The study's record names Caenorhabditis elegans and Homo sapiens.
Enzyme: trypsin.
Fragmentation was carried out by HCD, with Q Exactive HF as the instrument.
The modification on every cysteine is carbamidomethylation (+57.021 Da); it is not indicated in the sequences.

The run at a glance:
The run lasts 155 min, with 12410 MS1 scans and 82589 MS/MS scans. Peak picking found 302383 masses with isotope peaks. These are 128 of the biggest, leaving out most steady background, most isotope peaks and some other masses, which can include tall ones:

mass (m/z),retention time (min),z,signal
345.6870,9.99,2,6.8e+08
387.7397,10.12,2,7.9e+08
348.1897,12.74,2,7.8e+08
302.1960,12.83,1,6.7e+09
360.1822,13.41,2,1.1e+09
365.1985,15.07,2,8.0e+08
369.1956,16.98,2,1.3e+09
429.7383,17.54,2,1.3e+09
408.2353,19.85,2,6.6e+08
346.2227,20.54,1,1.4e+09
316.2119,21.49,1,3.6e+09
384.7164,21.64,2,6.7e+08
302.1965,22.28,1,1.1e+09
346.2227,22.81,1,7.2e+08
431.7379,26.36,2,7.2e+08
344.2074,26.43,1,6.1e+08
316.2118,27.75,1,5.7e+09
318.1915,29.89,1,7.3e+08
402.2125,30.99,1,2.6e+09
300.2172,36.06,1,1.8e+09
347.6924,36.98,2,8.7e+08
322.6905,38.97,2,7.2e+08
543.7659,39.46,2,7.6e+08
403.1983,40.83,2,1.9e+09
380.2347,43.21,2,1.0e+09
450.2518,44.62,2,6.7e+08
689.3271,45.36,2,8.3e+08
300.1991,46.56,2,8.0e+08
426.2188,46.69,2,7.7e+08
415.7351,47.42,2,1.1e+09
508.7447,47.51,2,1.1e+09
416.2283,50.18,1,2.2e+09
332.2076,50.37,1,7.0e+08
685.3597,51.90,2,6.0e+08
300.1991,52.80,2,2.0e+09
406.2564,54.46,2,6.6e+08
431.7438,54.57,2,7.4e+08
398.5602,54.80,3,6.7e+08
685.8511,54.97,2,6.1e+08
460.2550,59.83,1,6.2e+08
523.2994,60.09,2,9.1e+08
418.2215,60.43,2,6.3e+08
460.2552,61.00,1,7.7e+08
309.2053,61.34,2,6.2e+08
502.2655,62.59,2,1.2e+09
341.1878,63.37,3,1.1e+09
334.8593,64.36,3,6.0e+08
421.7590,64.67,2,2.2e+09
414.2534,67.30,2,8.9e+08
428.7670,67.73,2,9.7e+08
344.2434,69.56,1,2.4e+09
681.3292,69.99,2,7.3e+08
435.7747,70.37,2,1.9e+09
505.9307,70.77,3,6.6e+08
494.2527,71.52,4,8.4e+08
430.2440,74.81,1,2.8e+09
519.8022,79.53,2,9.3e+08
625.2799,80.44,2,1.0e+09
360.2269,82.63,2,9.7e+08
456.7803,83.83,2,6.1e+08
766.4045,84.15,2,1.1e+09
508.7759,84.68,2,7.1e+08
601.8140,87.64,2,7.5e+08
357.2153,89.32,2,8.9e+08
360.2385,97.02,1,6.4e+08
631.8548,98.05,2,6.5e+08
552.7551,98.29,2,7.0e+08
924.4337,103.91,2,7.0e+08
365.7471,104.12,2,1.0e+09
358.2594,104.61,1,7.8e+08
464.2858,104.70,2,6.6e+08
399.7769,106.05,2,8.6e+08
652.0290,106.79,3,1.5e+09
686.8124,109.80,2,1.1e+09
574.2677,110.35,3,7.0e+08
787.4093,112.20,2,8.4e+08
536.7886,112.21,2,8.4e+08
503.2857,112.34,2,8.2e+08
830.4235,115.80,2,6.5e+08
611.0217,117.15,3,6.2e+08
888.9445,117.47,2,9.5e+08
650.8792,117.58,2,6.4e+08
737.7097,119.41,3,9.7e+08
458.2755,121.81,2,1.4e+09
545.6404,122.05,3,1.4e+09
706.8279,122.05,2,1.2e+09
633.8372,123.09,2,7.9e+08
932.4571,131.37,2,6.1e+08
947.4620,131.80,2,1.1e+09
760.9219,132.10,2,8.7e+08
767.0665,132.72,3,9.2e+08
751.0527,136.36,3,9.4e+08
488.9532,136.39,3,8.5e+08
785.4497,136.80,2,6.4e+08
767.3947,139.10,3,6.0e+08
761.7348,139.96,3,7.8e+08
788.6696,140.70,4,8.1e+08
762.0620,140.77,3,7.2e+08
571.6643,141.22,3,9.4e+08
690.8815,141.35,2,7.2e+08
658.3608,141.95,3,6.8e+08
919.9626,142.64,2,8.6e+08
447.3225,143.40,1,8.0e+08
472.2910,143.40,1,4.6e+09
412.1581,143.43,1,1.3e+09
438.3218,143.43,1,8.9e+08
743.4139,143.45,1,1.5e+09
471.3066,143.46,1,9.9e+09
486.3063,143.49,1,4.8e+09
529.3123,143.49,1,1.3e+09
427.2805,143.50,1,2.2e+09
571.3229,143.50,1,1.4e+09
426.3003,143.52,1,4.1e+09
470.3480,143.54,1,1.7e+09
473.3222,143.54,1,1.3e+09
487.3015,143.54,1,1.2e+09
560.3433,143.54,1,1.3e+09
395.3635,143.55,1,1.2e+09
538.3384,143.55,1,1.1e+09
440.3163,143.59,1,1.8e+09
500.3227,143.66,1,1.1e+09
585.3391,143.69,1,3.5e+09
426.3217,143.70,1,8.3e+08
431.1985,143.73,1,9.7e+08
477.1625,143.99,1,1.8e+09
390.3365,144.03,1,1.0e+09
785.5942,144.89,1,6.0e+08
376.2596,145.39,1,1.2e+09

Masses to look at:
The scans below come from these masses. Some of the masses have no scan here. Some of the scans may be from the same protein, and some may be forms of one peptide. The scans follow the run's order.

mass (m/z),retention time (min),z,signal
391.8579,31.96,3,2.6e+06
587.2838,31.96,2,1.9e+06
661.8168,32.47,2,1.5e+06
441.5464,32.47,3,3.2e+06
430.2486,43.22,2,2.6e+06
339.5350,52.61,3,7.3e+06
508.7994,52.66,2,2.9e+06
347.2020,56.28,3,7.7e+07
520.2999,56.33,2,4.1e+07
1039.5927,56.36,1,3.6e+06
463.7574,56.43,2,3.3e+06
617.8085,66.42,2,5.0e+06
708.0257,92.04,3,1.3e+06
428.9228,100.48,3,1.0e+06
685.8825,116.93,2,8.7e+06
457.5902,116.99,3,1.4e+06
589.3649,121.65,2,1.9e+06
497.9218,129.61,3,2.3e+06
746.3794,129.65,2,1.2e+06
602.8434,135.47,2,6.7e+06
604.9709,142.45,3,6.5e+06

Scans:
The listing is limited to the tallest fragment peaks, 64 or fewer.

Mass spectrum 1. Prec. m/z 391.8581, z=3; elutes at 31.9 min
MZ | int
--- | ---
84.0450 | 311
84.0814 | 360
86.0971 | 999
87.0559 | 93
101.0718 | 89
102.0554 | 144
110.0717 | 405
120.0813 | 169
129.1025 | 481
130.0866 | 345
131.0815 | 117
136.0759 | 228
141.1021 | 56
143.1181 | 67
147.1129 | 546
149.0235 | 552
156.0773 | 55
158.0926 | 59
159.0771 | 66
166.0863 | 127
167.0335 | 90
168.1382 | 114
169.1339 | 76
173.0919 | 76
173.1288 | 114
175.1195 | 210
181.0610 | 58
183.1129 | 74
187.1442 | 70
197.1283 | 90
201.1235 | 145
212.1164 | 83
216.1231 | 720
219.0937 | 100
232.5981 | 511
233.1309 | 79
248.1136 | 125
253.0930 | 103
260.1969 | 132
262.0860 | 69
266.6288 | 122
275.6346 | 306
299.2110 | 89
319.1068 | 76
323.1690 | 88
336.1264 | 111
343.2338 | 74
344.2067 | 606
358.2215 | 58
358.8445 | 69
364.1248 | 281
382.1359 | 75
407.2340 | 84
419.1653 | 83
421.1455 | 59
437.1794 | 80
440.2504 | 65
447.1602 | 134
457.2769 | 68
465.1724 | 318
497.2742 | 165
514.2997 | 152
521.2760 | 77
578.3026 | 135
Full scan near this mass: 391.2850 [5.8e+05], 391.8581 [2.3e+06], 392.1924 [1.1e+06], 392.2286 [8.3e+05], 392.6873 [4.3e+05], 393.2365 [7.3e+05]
Assignment: EDHTLGNM(ox)LK - 0.99
Protein: Probable DNA-directed RNA polymerase II subunit RPB11 (rpb-11, Q9XVH6)
Assignments: 84.0450 imm. E-H2O | 84.0814 imm. K-NH3 | 86.0971 imm. L/I | 87.0559 imm. N | 102.0554 a1 | 110.0717 imm. H | 129.1025 y1-H2O | 130.0866 y1-NH3 | 147.1129 y1 | 260.1969 y2 | 319.1068 internal GNM(ox) | 343.2338 y3-CH4SO | 364.1248 b3-H2O | 382.1359 b3 | 407.2340 y3 | 457.2769 y4-CH4SO | 465.1724 b4-H2O | 514.2997 y5-CH4SO | 521.2760 y4 | 578.3026 y5

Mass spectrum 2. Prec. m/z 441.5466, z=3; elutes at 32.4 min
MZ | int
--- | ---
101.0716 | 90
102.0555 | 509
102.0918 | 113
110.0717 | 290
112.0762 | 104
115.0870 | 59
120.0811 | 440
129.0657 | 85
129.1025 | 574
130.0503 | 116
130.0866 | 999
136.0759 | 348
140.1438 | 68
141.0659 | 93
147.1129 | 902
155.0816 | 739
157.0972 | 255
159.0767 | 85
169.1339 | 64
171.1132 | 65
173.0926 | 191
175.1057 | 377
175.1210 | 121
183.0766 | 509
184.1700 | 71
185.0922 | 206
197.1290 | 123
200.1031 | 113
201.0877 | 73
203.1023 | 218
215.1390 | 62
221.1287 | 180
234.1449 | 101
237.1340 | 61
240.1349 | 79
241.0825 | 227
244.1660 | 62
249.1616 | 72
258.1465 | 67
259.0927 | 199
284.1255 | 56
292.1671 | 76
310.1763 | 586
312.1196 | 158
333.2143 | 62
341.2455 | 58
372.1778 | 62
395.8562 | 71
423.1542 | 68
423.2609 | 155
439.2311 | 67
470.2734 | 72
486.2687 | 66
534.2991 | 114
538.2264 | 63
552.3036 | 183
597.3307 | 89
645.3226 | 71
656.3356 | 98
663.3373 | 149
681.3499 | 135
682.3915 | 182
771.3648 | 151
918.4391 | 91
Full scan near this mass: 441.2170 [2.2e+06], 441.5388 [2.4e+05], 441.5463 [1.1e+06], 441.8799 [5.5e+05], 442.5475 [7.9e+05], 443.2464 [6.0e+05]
Assignment: TTTTFDGEHVSK - 0.99
Protein: Transmembrane protein (CELE_R03H10.2, Q9GYM4)
Assignments: 102.0555 imm. E | 110.0717 imm. H | 120.0811 imm. F | 129.1025 y1-H2O | 130.0866 y1-NH3 | 147.1129 y1 | 175.1057 a2 | 185.0922 b2-H2O | 203.1023 b2 | 234.1449 y2 | 333.2143 y3 | 470.2734 y4 | 656.3356 y6 | 771.3648 y7 | 918.4391 y8

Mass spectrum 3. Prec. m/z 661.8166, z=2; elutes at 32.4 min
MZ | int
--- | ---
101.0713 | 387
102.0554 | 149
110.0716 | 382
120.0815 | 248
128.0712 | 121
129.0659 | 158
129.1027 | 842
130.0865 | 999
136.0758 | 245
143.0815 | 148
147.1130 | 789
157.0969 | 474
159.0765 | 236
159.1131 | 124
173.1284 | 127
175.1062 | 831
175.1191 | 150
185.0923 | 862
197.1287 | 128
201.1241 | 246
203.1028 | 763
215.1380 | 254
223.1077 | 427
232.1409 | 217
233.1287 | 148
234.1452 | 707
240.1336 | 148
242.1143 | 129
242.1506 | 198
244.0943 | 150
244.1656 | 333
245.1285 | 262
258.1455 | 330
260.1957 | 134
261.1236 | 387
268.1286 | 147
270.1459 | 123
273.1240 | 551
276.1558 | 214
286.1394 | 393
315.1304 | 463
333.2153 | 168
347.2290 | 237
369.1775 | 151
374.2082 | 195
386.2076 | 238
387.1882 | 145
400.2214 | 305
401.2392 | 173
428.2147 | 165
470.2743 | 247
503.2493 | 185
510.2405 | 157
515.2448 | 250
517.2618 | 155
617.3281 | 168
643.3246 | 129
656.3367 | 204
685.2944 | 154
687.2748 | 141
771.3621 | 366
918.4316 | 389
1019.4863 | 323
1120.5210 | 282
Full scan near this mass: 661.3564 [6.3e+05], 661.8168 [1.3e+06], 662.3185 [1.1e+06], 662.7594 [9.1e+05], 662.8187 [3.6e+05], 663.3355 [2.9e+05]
Same neutral mass as scan 2, in a different charge state and at about the same time. The peaks in common include that scan's b2, y1, y2, y3, y4, y6, y7 and y8.
Assignment: TTTTFDGEHVSK - 0.99
Protein: Transmembrane protein (CELE_R03H10.2, Q9GYM4)
Assignments: 102.0554 imm. E | 110.0716 imm. H | 120.0815 imm. F | 129.1027 y1-H2O | 130.0865 y1-NH3 | 147.1130 y1 | 175.1062 a2 | 185.0923 b2-H2O | 203.1028 b2 | 234.1452 y2 | 276.1558 a3 | 286.1394 b3-H2O | 333.2153 y3 | 387.1882 b4-H2O | 470.2743 y4 | 510.2405 y9++ | 656.3367 y6 | 771.3621 y7 | 918.4316 y8 | 1019.4863 y9 | 1120.5210 y10

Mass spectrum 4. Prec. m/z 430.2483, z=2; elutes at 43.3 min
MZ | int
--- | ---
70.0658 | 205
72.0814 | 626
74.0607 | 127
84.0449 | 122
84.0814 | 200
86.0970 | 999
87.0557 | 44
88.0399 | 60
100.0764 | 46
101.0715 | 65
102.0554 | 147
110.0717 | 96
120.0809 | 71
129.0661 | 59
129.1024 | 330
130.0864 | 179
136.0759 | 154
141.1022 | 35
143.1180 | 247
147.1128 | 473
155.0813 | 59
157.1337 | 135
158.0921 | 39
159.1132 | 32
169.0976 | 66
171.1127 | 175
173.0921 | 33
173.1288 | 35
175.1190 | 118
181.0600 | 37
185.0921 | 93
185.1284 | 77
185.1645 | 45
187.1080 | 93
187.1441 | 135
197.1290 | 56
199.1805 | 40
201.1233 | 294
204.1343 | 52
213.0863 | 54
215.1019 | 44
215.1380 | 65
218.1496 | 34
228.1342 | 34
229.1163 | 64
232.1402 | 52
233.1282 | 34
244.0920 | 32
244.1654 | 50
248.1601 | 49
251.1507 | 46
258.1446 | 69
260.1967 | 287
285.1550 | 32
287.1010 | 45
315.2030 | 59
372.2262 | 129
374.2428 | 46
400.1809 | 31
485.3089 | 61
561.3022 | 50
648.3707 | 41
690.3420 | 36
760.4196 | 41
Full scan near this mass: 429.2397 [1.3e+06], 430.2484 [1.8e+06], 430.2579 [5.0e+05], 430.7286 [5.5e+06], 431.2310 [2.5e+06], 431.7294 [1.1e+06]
Assignment: not identified

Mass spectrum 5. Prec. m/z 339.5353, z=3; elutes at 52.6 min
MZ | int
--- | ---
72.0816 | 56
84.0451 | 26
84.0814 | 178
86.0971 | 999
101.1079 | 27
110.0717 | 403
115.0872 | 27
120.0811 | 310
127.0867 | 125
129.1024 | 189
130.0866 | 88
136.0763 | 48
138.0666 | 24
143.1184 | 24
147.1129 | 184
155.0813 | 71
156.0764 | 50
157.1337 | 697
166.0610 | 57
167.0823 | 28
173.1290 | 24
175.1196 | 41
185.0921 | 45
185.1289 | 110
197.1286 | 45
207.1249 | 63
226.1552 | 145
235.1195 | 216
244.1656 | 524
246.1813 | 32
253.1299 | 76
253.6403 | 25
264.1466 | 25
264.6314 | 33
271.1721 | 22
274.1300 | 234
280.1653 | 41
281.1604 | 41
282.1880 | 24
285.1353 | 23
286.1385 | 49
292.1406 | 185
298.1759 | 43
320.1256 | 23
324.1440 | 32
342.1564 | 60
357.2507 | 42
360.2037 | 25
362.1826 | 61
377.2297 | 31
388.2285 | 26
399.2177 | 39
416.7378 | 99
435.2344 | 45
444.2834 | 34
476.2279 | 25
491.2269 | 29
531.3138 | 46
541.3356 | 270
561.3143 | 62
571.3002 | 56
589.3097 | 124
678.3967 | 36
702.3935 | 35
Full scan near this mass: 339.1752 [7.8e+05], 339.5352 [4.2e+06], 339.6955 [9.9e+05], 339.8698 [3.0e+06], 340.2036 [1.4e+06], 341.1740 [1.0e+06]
Assignment: ALGPHPSLPK - 0.99
Protein: Protein patched homolog 1 (ptc-1, Q09614)
Assignments: 84.0814 imm. K-NH3 | 86.0971 imm. L/I | 101.1079 imm. K | 110.0717 imm. H | 127.0867 internal GP-CO | 129.1024 y1-H2O | 130.0866 y1-NH3 | 147.1129 y1 | 155.0813 internal GP | 157.1337 a2 | 167.0823 internal PS-H2O | 185.0921 internal PS | 185.1289 b2 | 207.1249 internal PH-CO | 226.1552 y2-H2O | 235.1195 internal PH | 244.1656 y2 | 271.1721 y5++ | 280.1653 internal PSL-H2O | 292.1406 internal GPH | 298.1759 internal PSL | 357.2507 y3 | 388.2285 y7++ | 416.7378 y8++ | 435.2344 internal HPSL | 444.2834 y4 | 541.3356 y5 | 678.3967 y6

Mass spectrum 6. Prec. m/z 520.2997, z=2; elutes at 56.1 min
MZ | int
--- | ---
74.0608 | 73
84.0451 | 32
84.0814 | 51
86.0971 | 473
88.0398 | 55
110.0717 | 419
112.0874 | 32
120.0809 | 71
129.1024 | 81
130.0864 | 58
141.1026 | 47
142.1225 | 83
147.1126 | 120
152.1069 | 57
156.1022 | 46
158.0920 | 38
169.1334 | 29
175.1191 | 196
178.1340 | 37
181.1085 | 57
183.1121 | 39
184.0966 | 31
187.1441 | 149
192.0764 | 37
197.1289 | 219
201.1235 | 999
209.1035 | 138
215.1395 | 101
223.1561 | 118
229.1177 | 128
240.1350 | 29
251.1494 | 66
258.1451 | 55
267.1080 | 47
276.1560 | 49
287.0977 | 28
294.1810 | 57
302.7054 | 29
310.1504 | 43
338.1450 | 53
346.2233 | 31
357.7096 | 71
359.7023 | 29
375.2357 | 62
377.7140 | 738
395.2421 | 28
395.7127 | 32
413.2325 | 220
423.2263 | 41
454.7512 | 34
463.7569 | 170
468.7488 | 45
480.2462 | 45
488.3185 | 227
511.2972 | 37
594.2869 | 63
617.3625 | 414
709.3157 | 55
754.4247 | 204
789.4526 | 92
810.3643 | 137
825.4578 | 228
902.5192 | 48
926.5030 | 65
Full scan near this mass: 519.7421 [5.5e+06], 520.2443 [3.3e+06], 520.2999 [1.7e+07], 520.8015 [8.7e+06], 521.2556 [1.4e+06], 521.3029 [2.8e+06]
Assignment: LTAHELSLR - 0.99
Protein: Large ribosomal subunit protein uL29 (rpl-35, P34662)
Assignments: 74.0608 imm. T | 84.0451 imm. E-H2O | 86.0971 imm. L/I | 110.0717 imm. H | 112.0874 imm. R-NH3 | 158.0920 y1-NH3 | 175.1191 y1 | 181.1085 internal AH-CO | 183.1121 internal LS-H2O | 187.1441 a2 | 197.1289 b2-H2O | 201.1235 internal LS | 209.1035 internal AH | 215.1395 b2 | 267.1080 internal HE | 310.1504 internal TAH | 338.1450 internal AHE | 375.2357 y3 | 377.7140 y6++ | 413.2325 y7++ | 454.7512 y8-H2O++ | 463.7569 y8++ | 488.3185 y4 | 511.2972 prec-H2O++ | 617.3625 y5 | 754.4247 y6 | 825.4578 y7 | 926.5030 y8

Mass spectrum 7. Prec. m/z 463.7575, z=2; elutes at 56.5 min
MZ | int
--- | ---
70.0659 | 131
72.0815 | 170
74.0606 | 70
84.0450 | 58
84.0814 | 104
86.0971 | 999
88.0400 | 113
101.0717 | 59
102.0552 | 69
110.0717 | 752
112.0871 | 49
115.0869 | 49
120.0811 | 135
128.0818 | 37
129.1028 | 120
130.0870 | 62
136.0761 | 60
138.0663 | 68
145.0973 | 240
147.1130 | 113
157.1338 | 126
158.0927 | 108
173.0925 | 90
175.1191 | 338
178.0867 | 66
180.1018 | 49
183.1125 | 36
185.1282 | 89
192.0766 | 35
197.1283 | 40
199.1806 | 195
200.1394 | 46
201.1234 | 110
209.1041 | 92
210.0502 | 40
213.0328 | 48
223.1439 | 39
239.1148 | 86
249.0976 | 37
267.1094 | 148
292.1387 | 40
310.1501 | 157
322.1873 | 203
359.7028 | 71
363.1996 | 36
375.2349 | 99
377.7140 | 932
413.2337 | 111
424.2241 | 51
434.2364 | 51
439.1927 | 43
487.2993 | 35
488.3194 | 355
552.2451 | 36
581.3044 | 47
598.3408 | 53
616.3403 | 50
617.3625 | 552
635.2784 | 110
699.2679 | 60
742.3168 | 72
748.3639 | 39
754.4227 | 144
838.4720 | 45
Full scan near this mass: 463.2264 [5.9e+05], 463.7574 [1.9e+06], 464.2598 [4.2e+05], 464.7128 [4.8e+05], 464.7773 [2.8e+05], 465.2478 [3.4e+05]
Compared with scan 6, this peptide measures about 113.08 Da lighter. The peaks in common include that scan's y1, y3, y4, y5, y6, y6++ and y7++.
Assignment: TAHELSLR - 0.99
Protein: Large ribosomal subunit protein uL29 (rpl-35, P34662)
Assignments: 74.0606 a1 | 84.0450 imm. E-H2O | 86.0971 imm. L/I | 102.0552 imm. E | 110.0717 imm. H | 112.0871 imm. R-NH3 | 145.0973 a2 | 158.0927 y1-NH3 | 173.0925 b2 | 175.1191 y1 | 183.1125 internal LS-H2O | 201.1234 internal LS | 209.1041 internal AH | 239.1148 internal HE-CO | 249.0976 internal HE-H2O | 267.1094 internal HE | 292.1387 b3-H2O | 310.1501 b3 | 375.2349 y3 | 377.7140 y6++ | 413.2337 y7++ | 439.1927 b4 | 488.3194 y4 | 617.3625 y5 | 754.4227 y6

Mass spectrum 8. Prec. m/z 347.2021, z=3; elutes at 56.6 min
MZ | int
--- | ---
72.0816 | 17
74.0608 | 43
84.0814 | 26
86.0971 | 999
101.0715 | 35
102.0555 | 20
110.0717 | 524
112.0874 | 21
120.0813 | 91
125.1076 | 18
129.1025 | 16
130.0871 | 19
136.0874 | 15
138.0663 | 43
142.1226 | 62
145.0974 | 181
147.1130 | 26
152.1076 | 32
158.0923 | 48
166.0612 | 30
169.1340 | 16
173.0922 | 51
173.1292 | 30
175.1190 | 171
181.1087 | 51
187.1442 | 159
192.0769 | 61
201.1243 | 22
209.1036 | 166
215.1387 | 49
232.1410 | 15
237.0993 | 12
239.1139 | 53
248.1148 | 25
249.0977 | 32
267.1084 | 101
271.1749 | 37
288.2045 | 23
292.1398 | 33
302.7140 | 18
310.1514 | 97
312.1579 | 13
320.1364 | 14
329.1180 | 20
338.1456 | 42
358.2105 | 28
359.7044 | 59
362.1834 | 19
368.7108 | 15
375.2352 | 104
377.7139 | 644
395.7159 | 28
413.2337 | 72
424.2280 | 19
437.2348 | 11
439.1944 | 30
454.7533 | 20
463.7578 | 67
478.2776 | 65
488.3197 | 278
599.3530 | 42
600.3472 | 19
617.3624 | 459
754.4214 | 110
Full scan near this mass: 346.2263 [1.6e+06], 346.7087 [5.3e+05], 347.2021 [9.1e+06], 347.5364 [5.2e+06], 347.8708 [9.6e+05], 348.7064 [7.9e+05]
The same neutral mass as scan 6, in a different charge state. Shared peaks include scan 6's y1, y3, y4, y5, y6, y6++, y7++ and y8++.
Assignment: LTAHELSLR - 0.99
Protein: Large ribosomal subunit protein uL29 (rpl-35, P34662)
Assignments: 74.0608 imm. T | 86.0971 imm. L/I | 102.0555 imm. E | 110.0717 imm. H | 112.0874 imm. R-NH3 | 145.0974 internal TA-CO | 158.0923 y1-NH3 | 173.0922 internal TA | 173.1292 internal LS-CO | 175.1190 y1 | 181.1087 internal AH-CO | 187.1442 a2 | 201.1243 internal LS | 209.1036 internal AH | 215.1387 b2 | 239.1139 internal HE-CO | 249.0977 internal HE-H2O | 267.1084 internal HE | 271.1749 y2-NH3 | 288.2045 y2 | 292.1398 internal TAH-H2O | 310.1514 internal TAH | 320.1364 internal AHE-H2O | 338.1456 internal AHE | 358.2105 y3-NH3 | 368.7108 y6-H2O++ | 375.2352 y3 | 377.7139 y6++ | 413.2337 y7++ | 439.1944 internal TAHE | 454.7533 y8-H2O++ | 463.7578 y8++ | 488.3197 y4 | 599.3530 y5-H2O | 617.3624 y5 | 754.4214 y6

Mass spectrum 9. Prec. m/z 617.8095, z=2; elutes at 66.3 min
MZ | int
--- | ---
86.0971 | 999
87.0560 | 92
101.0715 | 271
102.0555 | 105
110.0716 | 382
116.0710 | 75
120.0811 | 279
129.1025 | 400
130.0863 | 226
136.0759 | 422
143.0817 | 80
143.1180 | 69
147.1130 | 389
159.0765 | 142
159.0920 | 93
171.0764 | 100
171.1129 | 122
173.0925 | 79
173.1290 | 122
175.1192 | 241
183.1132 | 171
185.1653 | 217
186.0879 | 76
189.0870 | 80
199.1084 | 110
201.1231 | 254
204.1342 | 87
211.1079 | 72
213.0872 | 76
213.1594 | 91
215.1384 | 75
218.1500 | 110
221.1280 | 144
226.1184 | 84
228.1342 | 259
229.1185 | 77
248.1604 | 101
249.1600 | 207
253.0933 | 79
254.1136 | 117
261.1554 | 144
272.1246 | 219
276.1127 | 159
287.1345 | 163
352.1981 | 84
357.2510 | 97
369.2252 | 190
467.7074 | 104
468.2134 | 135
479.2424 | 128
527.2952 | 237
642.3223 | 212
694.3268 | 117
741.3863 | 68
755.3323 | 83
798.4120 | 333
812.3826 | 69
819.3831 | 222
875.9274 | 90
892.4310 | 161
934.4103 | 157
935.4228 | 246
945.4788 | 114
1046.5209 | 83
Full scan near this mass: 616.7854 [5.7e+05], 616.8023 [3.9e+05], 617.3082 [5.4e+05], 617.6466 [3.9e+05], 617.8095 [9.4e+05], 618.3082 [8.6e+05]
Assignment: STTFGVDGTPPR - 0.99
Protein: Transmembrane protein (CELE_R03H10.2, Q9GYM4)
Assignments: 120.0811 imm. F | 171.0764 b2-H2O | 175.1192 y1 | 189.0870 b2 | 272.1246 b3-H2O | 352.1981 y3-NH3 | 369.2252 y3 | 527.2952 y5 | 642.3223 y6 | 741.3863 y7 | 798.4120 y8 | 945.4788 y9 | 1046.5209 y10

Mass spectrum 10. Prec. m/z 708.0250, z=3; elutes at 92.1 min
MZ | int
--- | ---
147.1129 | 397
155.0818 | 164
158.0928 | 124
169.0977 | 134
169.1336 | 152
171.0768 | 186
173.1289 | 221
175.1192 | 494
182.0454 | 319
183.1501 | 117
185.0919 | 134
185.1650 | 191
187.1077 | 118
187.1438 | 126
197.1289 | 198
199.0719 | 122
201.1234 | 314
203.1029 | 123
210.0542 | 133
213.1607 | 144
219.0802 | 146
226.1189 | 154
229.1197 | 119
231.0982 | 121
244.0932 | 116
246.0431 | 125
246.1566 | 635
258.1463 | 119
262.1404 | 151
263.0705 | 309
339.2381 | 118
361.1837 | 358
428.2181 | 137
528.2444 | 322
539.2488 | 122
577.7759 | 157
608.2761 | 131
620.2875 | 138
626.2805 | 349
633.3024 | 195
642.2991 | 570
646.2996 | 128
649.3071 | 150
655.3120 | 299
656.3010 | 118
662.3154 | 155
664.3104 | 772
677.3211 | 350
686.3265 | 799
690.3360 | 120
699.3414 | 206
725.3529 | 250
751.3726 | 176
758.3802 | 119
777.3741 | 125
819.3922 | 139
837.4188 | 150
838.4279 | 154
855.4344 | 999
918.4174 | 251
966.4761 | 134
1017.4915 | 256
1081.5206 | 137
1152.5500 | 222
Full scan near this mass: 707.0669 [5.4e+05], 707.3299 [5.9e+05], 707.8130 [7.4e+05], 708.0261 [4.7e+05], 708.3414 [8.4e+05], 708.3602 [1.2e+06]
Assignment: VPGIN(deam)GDTYVHIPAGTGSHTK - 0.65
Protein: DnaJ homolog dnj-10 (dnj-10, Q8TA83), if the peptide is right
Assignments: 147.1129 y1 | 169.1336 a2 | 197.1289 b2 | 428.2181 y9++ | 577.7759 b11++ | 758.3802 y8 | 837.4188 y9-H2O | 838.4279 y9-H2O isotope | 855.4344 y9 | 918.4174 b9 | 1017.4915 b10

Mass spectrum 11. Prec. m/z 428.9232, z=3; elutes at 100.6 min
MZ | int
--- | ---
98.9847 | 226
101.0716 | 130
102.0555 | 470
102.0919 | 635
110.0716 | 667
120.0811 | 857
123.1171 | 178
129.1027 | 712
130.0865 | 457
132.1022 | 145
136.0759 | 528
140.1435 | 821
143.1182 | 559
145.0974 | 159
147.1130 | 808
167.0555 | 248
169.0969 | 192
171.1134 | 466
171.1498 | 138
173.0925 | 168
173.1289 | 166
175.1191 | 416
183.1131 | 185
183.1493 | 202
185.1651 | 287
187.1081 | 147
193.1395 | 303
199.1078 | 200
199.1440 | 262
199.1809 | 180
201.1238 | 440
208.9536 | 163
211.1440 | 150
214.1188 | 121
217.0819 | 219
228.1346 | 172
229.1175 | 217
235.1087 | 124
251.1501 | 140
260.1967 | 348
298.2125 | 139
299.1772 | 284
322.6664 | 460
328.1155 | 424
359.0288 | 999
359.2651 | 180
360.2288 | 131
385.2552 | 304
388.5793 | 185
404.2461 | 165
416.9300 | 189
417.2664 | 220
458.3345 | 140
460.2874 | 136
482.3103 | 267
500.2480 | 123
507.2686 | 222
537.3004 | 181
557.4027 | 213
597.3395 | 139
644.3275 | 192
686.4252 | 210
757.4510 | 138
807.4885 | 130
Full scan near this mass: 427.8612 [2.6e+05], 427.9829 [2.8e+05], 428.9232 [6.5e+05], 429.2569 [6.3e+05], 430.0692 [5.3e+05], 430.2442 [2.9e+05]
Assignment: LNSANVEVVVIK - 0.90
Protein: Proteasome subunit alpha type-5 (pas-5, Q95008)
Assignments: 102.0555 imm. E | 129.1027 y1-H2O | 130.0865 y1-NH3 | 147.1130 y1 | 228.1346 b2 | 260.1967 y2 | 359.2651 y3 | 458.3345 y4 | 500.2480 b5 | 557.4027 y5

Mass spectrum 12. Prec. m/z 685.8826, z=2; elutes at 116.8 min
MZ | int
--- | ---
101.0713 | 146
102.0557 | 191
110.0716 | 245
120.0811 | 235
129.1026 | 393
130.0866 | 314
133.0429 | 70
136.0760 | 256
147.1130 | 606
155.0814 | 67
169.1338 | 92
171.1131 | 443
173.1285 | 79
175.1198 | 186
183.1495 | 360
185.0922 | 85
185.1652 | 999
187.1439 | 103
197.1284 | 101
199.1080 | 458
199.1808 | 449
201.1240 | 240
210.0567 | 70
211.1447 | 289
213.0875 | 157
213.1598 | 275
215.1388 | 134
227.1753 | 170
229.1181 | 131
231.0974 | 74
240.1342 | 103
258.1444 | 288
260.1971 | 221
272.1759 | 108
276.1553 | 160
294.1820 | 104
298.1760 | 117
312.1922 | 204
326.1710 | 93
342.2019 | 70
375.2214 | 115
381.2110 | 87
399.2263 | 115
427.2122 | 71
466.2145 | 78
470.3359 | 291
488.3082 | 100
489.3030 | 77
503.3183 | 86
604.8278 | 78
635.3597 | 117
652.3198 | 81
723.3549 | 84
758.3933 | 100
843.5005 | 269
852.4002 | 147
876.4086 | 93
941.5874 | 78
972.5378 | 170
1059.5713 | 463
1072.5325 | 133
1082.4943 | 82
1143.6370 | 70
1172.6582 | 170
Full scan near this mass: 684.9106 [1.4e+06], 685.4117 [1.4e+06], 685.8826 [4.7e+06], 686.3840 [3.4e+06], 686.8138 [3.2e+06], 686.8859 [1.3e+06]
Assignment: TPLSEGVAQLVEK - 0.99
Protein: Transmembrane protein (CELE_R03H10.2, Q9GYM4)
Assignments: 101.0713 imm. Q | 102.0557 imm. E | 129.1026 y1-H2O | 130.0866 y1-NH3 | 147.1130 y1 | 171.1131 a2 | 199.1080 b2 | 258.1444 y2-H2O | 276.1553 y2 | 294.1820 b3-H2O | 298.1760 internal PLS | 312.1922 b3 | 342.2019 internal LVE | 375.2214 y3 | 381.2110 b4-H2O | 399.2263 b4 | 488.3082 y4 | 635.3597 y12++ | 843.5005 y8 | 972.5378 y9 | 1059.5713 y10 | 1172.6582 y11

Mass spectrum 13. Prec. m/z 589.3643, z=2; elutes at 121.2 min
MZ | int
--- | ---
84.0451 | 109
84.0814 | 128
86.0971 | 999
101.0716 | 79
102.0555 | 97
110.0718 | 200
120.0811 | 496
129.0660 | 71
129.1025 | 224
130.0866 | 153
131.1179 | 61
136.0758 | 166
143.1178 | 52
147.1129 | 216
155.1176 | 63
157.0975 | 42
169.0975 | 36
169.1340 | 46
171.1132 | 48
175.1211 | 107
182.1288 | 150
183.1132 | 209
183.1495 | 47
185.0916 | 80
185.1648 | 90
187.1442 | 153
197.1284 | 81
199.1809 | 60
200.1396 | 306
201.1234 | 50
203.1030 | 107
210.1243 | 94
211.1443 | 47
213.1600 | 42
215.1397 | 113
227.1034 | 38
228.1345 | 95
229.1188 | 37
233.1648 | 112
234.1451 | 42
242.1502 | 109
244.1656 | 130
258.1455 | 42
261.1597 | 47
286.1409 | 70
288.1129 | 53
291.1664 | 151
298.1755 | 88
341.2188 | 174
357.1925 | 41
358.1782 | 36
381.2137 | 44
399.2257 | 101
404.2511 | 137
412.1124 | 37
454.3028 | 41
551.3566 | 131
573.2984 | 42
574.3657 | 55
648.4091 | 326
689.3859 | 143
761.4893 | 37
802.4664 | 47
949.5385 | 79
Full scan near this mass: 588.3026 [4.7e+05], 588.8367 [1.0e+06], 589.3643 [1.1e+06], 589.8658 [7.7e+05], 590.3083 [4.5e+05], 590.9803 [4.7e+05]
Assignment: TTLTLPPPLPK - 0.98
Protein: Protein patched homolog 1 (ptc-1, Q09614)
Assignments: 84.0814 imm. K-NH3 | 86.0971 imm. L/I | 129.1025 y1-H2O | 130.0866 y1-NH3 | 147.1129 y1 | 185.0916 b2-H2O | 203.1030 b2 | 244.1656 y2 | 298.1755 b3-H2O | 399.2257 b4-H2O | 454.3028 y4 | 551.3566 y5 | 648.4091 y6 | 761.4893 y7

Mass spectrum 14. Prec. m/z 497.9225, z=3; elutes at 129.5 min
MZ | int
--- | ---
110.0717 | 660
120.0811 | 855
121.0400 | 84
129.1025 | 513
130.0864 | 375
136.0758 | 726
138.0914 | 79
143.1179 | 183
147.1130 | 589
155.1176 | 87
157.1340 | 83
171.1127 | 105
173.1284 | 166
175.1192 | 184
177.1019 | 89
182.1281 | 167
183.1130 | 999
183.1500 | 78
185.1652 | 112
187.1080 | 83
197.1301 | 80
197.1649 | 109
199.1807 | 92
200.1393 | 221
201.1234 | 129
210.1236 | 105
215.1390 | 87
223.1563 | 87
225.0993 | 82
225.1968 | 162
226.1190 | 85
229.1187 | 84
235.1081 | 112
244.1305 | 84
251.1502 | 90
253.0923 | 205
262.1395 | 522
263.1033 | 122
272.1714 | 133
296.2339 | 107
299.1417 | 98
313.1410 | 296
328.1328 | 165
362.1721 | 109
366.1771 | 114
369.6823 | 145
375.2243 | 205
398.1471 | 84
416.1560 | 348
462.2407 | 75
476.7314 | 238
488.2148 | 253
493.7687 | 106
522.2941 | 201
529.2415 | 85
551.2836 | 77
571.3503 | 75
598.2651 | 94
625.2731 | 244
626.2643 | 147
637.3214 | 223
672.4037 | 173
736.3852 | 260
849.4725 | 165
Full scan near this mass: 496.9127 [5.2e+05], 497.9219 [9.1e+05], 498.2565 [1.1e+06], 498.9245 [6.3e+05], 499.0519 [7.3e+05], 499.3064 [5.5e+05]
Assignment: QVYDHIVDFLDK - 0.99
Protein: Transmembrane protein (CELE_R03H10.2, Q9GYM4)
Assignments: 110.0717 imm. H | 120.0811 imm. F | 129.1025 y1-H2O | 130.0864 y1-NH3 | 136.0758 imm. Y | 147.1130 y1 | 200.1393 a2 | 201.1234 internal LD-CO | 210.1236 b2-H2O | 223.1563 internal HI-CO | 225.0993 internal DH-CO | 229.1187 internal LD | 235.1081 internal DF-CO | 244.1305 y2-H2O | 251.1502 internal HI | 253.0923 internal DH | 262.1395 y2 | 263.1033 internal DF | 313.1410 b5-H2O++ | 362.1721 internal VDF | 366.1771 internal DHI | 369.6823 b6-H2O++ | 375.2243 y3 | 416.1560 internal YDH | 476.7314 b8-H2O++ | 488.2148 b4-H2O | 493.7687 y8++ | 522.2941 y4 | 529.2415 internal YDHI | 551.2836 y9++ | 625.2731 b5-H2O | 626.2643 b5-NH3 | 637.3214 y5 | 736.3852 y6 | 849.4725 y7

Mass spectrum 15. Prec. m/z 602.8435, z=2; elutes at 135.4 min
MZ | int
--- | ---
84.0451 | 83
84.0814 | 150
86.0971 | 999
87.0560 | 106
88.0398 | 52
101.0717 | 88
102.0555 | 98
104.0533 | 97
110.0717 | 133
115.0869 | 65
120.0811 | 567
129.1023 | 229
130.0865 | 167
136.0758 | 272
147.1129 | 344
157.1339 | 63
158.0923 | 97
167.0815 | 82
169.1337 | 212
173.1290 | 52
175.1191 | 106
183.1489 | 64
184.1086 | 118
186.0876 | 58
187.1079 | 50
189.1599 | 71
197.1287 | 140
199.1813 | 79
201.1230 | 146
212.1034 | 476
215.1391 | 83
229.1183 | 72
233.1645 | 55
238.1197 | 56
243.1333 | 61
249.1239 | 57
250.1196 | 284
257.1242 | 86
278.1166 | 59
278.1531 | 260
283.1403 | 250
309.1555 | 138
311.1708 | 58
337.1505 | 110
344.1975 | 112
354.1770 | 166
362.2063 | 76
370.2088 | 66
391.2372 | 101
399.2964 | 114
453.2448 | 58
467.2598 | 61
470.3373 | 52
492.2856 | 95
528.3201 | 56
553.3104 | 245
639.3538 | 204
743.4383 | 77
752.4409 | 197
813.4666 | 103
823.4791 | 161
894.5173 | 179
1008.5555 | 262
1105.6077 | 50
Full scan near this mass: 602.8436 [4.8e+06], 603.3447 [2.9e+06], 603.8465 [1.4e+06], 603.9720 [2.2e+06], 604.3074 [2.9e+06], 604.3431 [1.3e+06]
Assignment: VPNAAIFTIMK - 0.99
Protein: Probable DNA-directed RNA polymerase II subunit RPB11 (rpb-11, Q9XVH6)
Assignments: 84.0814 imm. K-NH3 | 86.0971 imm. L/I | 87.0560 imm. N | 104.0533 imm. M | 120.0811 imm. F | 129.1023 y1-H2O | 130.0865 y1-NH3 | 147.1129 y1 | 158.0923 internal NA-CO | 169.1337 a2 | 184.1086 internal PN-CO | 186.0876 internal NA | 197.1287 b2 | 212.1034 internal PN | 215.1391 internal TI | 249.1239 internal FT | 257.1242 internal NAA | 278.1531 y2 | 283.1403 internal PNA | 311.1708 b3 | 344.1975 internal IFT-H2O | 354.1770 internal PNAA | 362.2063 internal IFT | 370.2088 internal NAAI | 391.2372 y3 | 453.2448 b5 | 467.2598 internal PNAAI | 492.2856 y4 | 553.3104 y10++ | 639.3538 y5 | 752.4409 y6 | 823.4791 y7 | 894.5173 y8 | 1008.5555 y9 | 1105.6077 y10

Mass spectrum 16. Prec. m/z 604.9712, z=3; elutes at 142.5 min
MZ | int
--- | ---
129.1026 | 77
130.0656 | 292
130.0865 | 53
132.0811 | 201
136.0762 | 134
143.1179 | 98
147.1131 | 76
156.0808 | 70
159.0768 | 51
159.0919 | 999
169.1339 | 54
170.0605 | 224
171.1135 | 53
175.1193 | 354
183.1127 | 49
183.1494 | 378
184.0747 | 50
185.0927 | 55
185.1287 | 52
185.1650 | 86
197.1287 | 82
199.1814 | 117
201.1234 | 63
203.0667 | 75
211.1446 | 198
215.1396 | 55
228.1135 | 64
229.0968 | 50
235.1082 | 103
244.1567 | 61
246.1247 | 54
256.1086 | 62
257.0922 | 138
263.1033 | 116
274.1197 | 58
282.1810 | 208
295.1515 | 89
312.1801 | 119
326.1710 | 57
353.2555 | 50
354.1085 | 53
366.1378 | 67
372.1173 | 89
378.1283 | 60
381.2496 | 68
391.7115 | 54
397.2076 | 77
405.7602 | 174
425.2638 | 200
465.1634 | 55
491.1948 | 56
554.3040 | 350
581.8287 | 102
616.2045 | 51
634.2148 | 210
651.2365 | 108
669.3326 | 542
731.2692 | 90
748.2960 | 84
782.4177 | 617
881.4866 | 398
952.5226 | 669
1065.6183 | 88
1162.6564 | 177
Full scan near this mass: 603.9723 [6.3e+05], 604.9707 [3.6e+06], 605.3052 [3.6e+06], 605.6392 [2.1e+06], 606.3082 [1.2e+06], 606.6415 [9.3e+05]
Assignment: WSDFDPIAVIDEIHR - 0.99
Protein: Protein patched homolog 1 (ptc-1, Q09614)
Assignments: 143.1179 internal AV-CO | 159.0919 imm. W | 171.1135 internal AV | 175.1193 y1 | 183.1494 internal PI-CO | 185.1287 internal IA | 203.0667 internal SD | 211.1446 internal PI | 235.1082 internal DF-CO | 246.1247 a2 | 256.1086 b2-H2O | 263.1033 internal DF | 274.1197 b2 | 282.1810 internal PIA | 295.1515 y2-NH3 | 312.1801 y2 | 326.1710 internal DPI | 378.1283 internal DFD | 381.2496 internal PIAV | 391.7115 y6++ | 397.2076 internal DPIA | 425.2638 y3 | 465.1634 internal SDFD | 554.3040 y4 | 581.8287 y10++ | 651.2365 b5 | 669.3326 y5 | 748.2960 b6 | 782.4177 y6 | 881.4866 y7 | 952.5226 y8 | 1065.6183 y9 | 1162.6564 y10

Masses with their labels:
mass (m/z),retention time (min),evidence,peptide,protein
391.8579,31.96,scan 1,EDHTLGNM(ox)LK,rpb-11
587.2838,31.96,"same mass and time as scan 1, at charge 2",EDHTLGNM(ox)LK,rpb-11
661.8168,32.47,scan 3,TTTTFDGEHVSK,Transmembrane protein (Q9GYM4)
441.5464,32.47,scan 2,TTTTFDGEHVSK,Transmembrane protein (Q9GYM4)
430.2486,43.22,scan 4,not assigned,-
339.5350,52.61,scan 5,ALGPHPSLPK,ptc-1
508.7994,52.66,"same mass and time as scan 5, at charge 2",ALGPHPSLPK,ptc-1
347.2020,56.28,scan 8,LTAHELSLR,rpl-35
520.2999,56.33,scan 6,LTAHELSLR,rpl-35
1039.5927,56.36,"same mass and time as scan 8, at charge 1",LTAHELSLR,rpl-35
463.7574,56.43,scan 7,TAHELSLR,rpl-35
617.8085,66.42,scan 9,STTFGVDGTPPR,Transmembrane protein (Q9GYM4)
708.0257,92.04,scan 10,VPGIN(deam)GDTYVHIPAGTGSHTK (uncertain),"dnj-10, if the peptide is right"
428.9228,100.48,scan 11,LNSANVEVVVIK,pas-5
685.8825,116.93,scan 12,TPLSEGVAQLVEK,Transmembrane protein (Q9GYM4)
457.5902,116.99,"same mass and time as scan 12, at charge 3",TPLSEGVAQLVEK,Transmembrane protein (Q9GYM4)
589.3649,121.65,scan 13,TTLTLPPPLPK,ptc-1
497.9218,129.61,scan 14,QVYDHIVDFLDK,Transmembrane protein (Q9GYM4)
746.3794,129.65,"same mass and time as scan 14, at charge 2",QVYDHIVDFLDK,Transmembrane protein (Q9GYM4)
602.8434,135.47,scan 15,VPNAAIFTIMK,rpb-11
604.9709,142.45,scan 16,WSDFDPIAVIDEIHR,ptc-1

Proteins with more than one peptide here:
- Scans 1 and 15: 2 peptides of Probable DNA-directed RNA polymerase II subunit RPB11 (rpb-11, Q9XVH6). These scans cover residues 26-46 of its 122 residues.
- Scans 2, 3, 9, 12 and 14: 4 peptides of Transmembrane protein (CELE_R03H10.2, Q9GYM4). These scans cover residues 70-81, 265-277 and 294-317 of its 382 residues.
- Scans 5, 13 and 16: 3 peptides of Protein patched homolog 1 (ptc-1, Q09614). These scans cover residues 297-306, 327-341 and 1346-1356 of its 1408 residues.
- Scans 6, 7 and 8: 2 peptides of Large ribosomal subunit protein uL29 (rpl-35, P34662). These scans cover residues 95-103 of its 123 residues.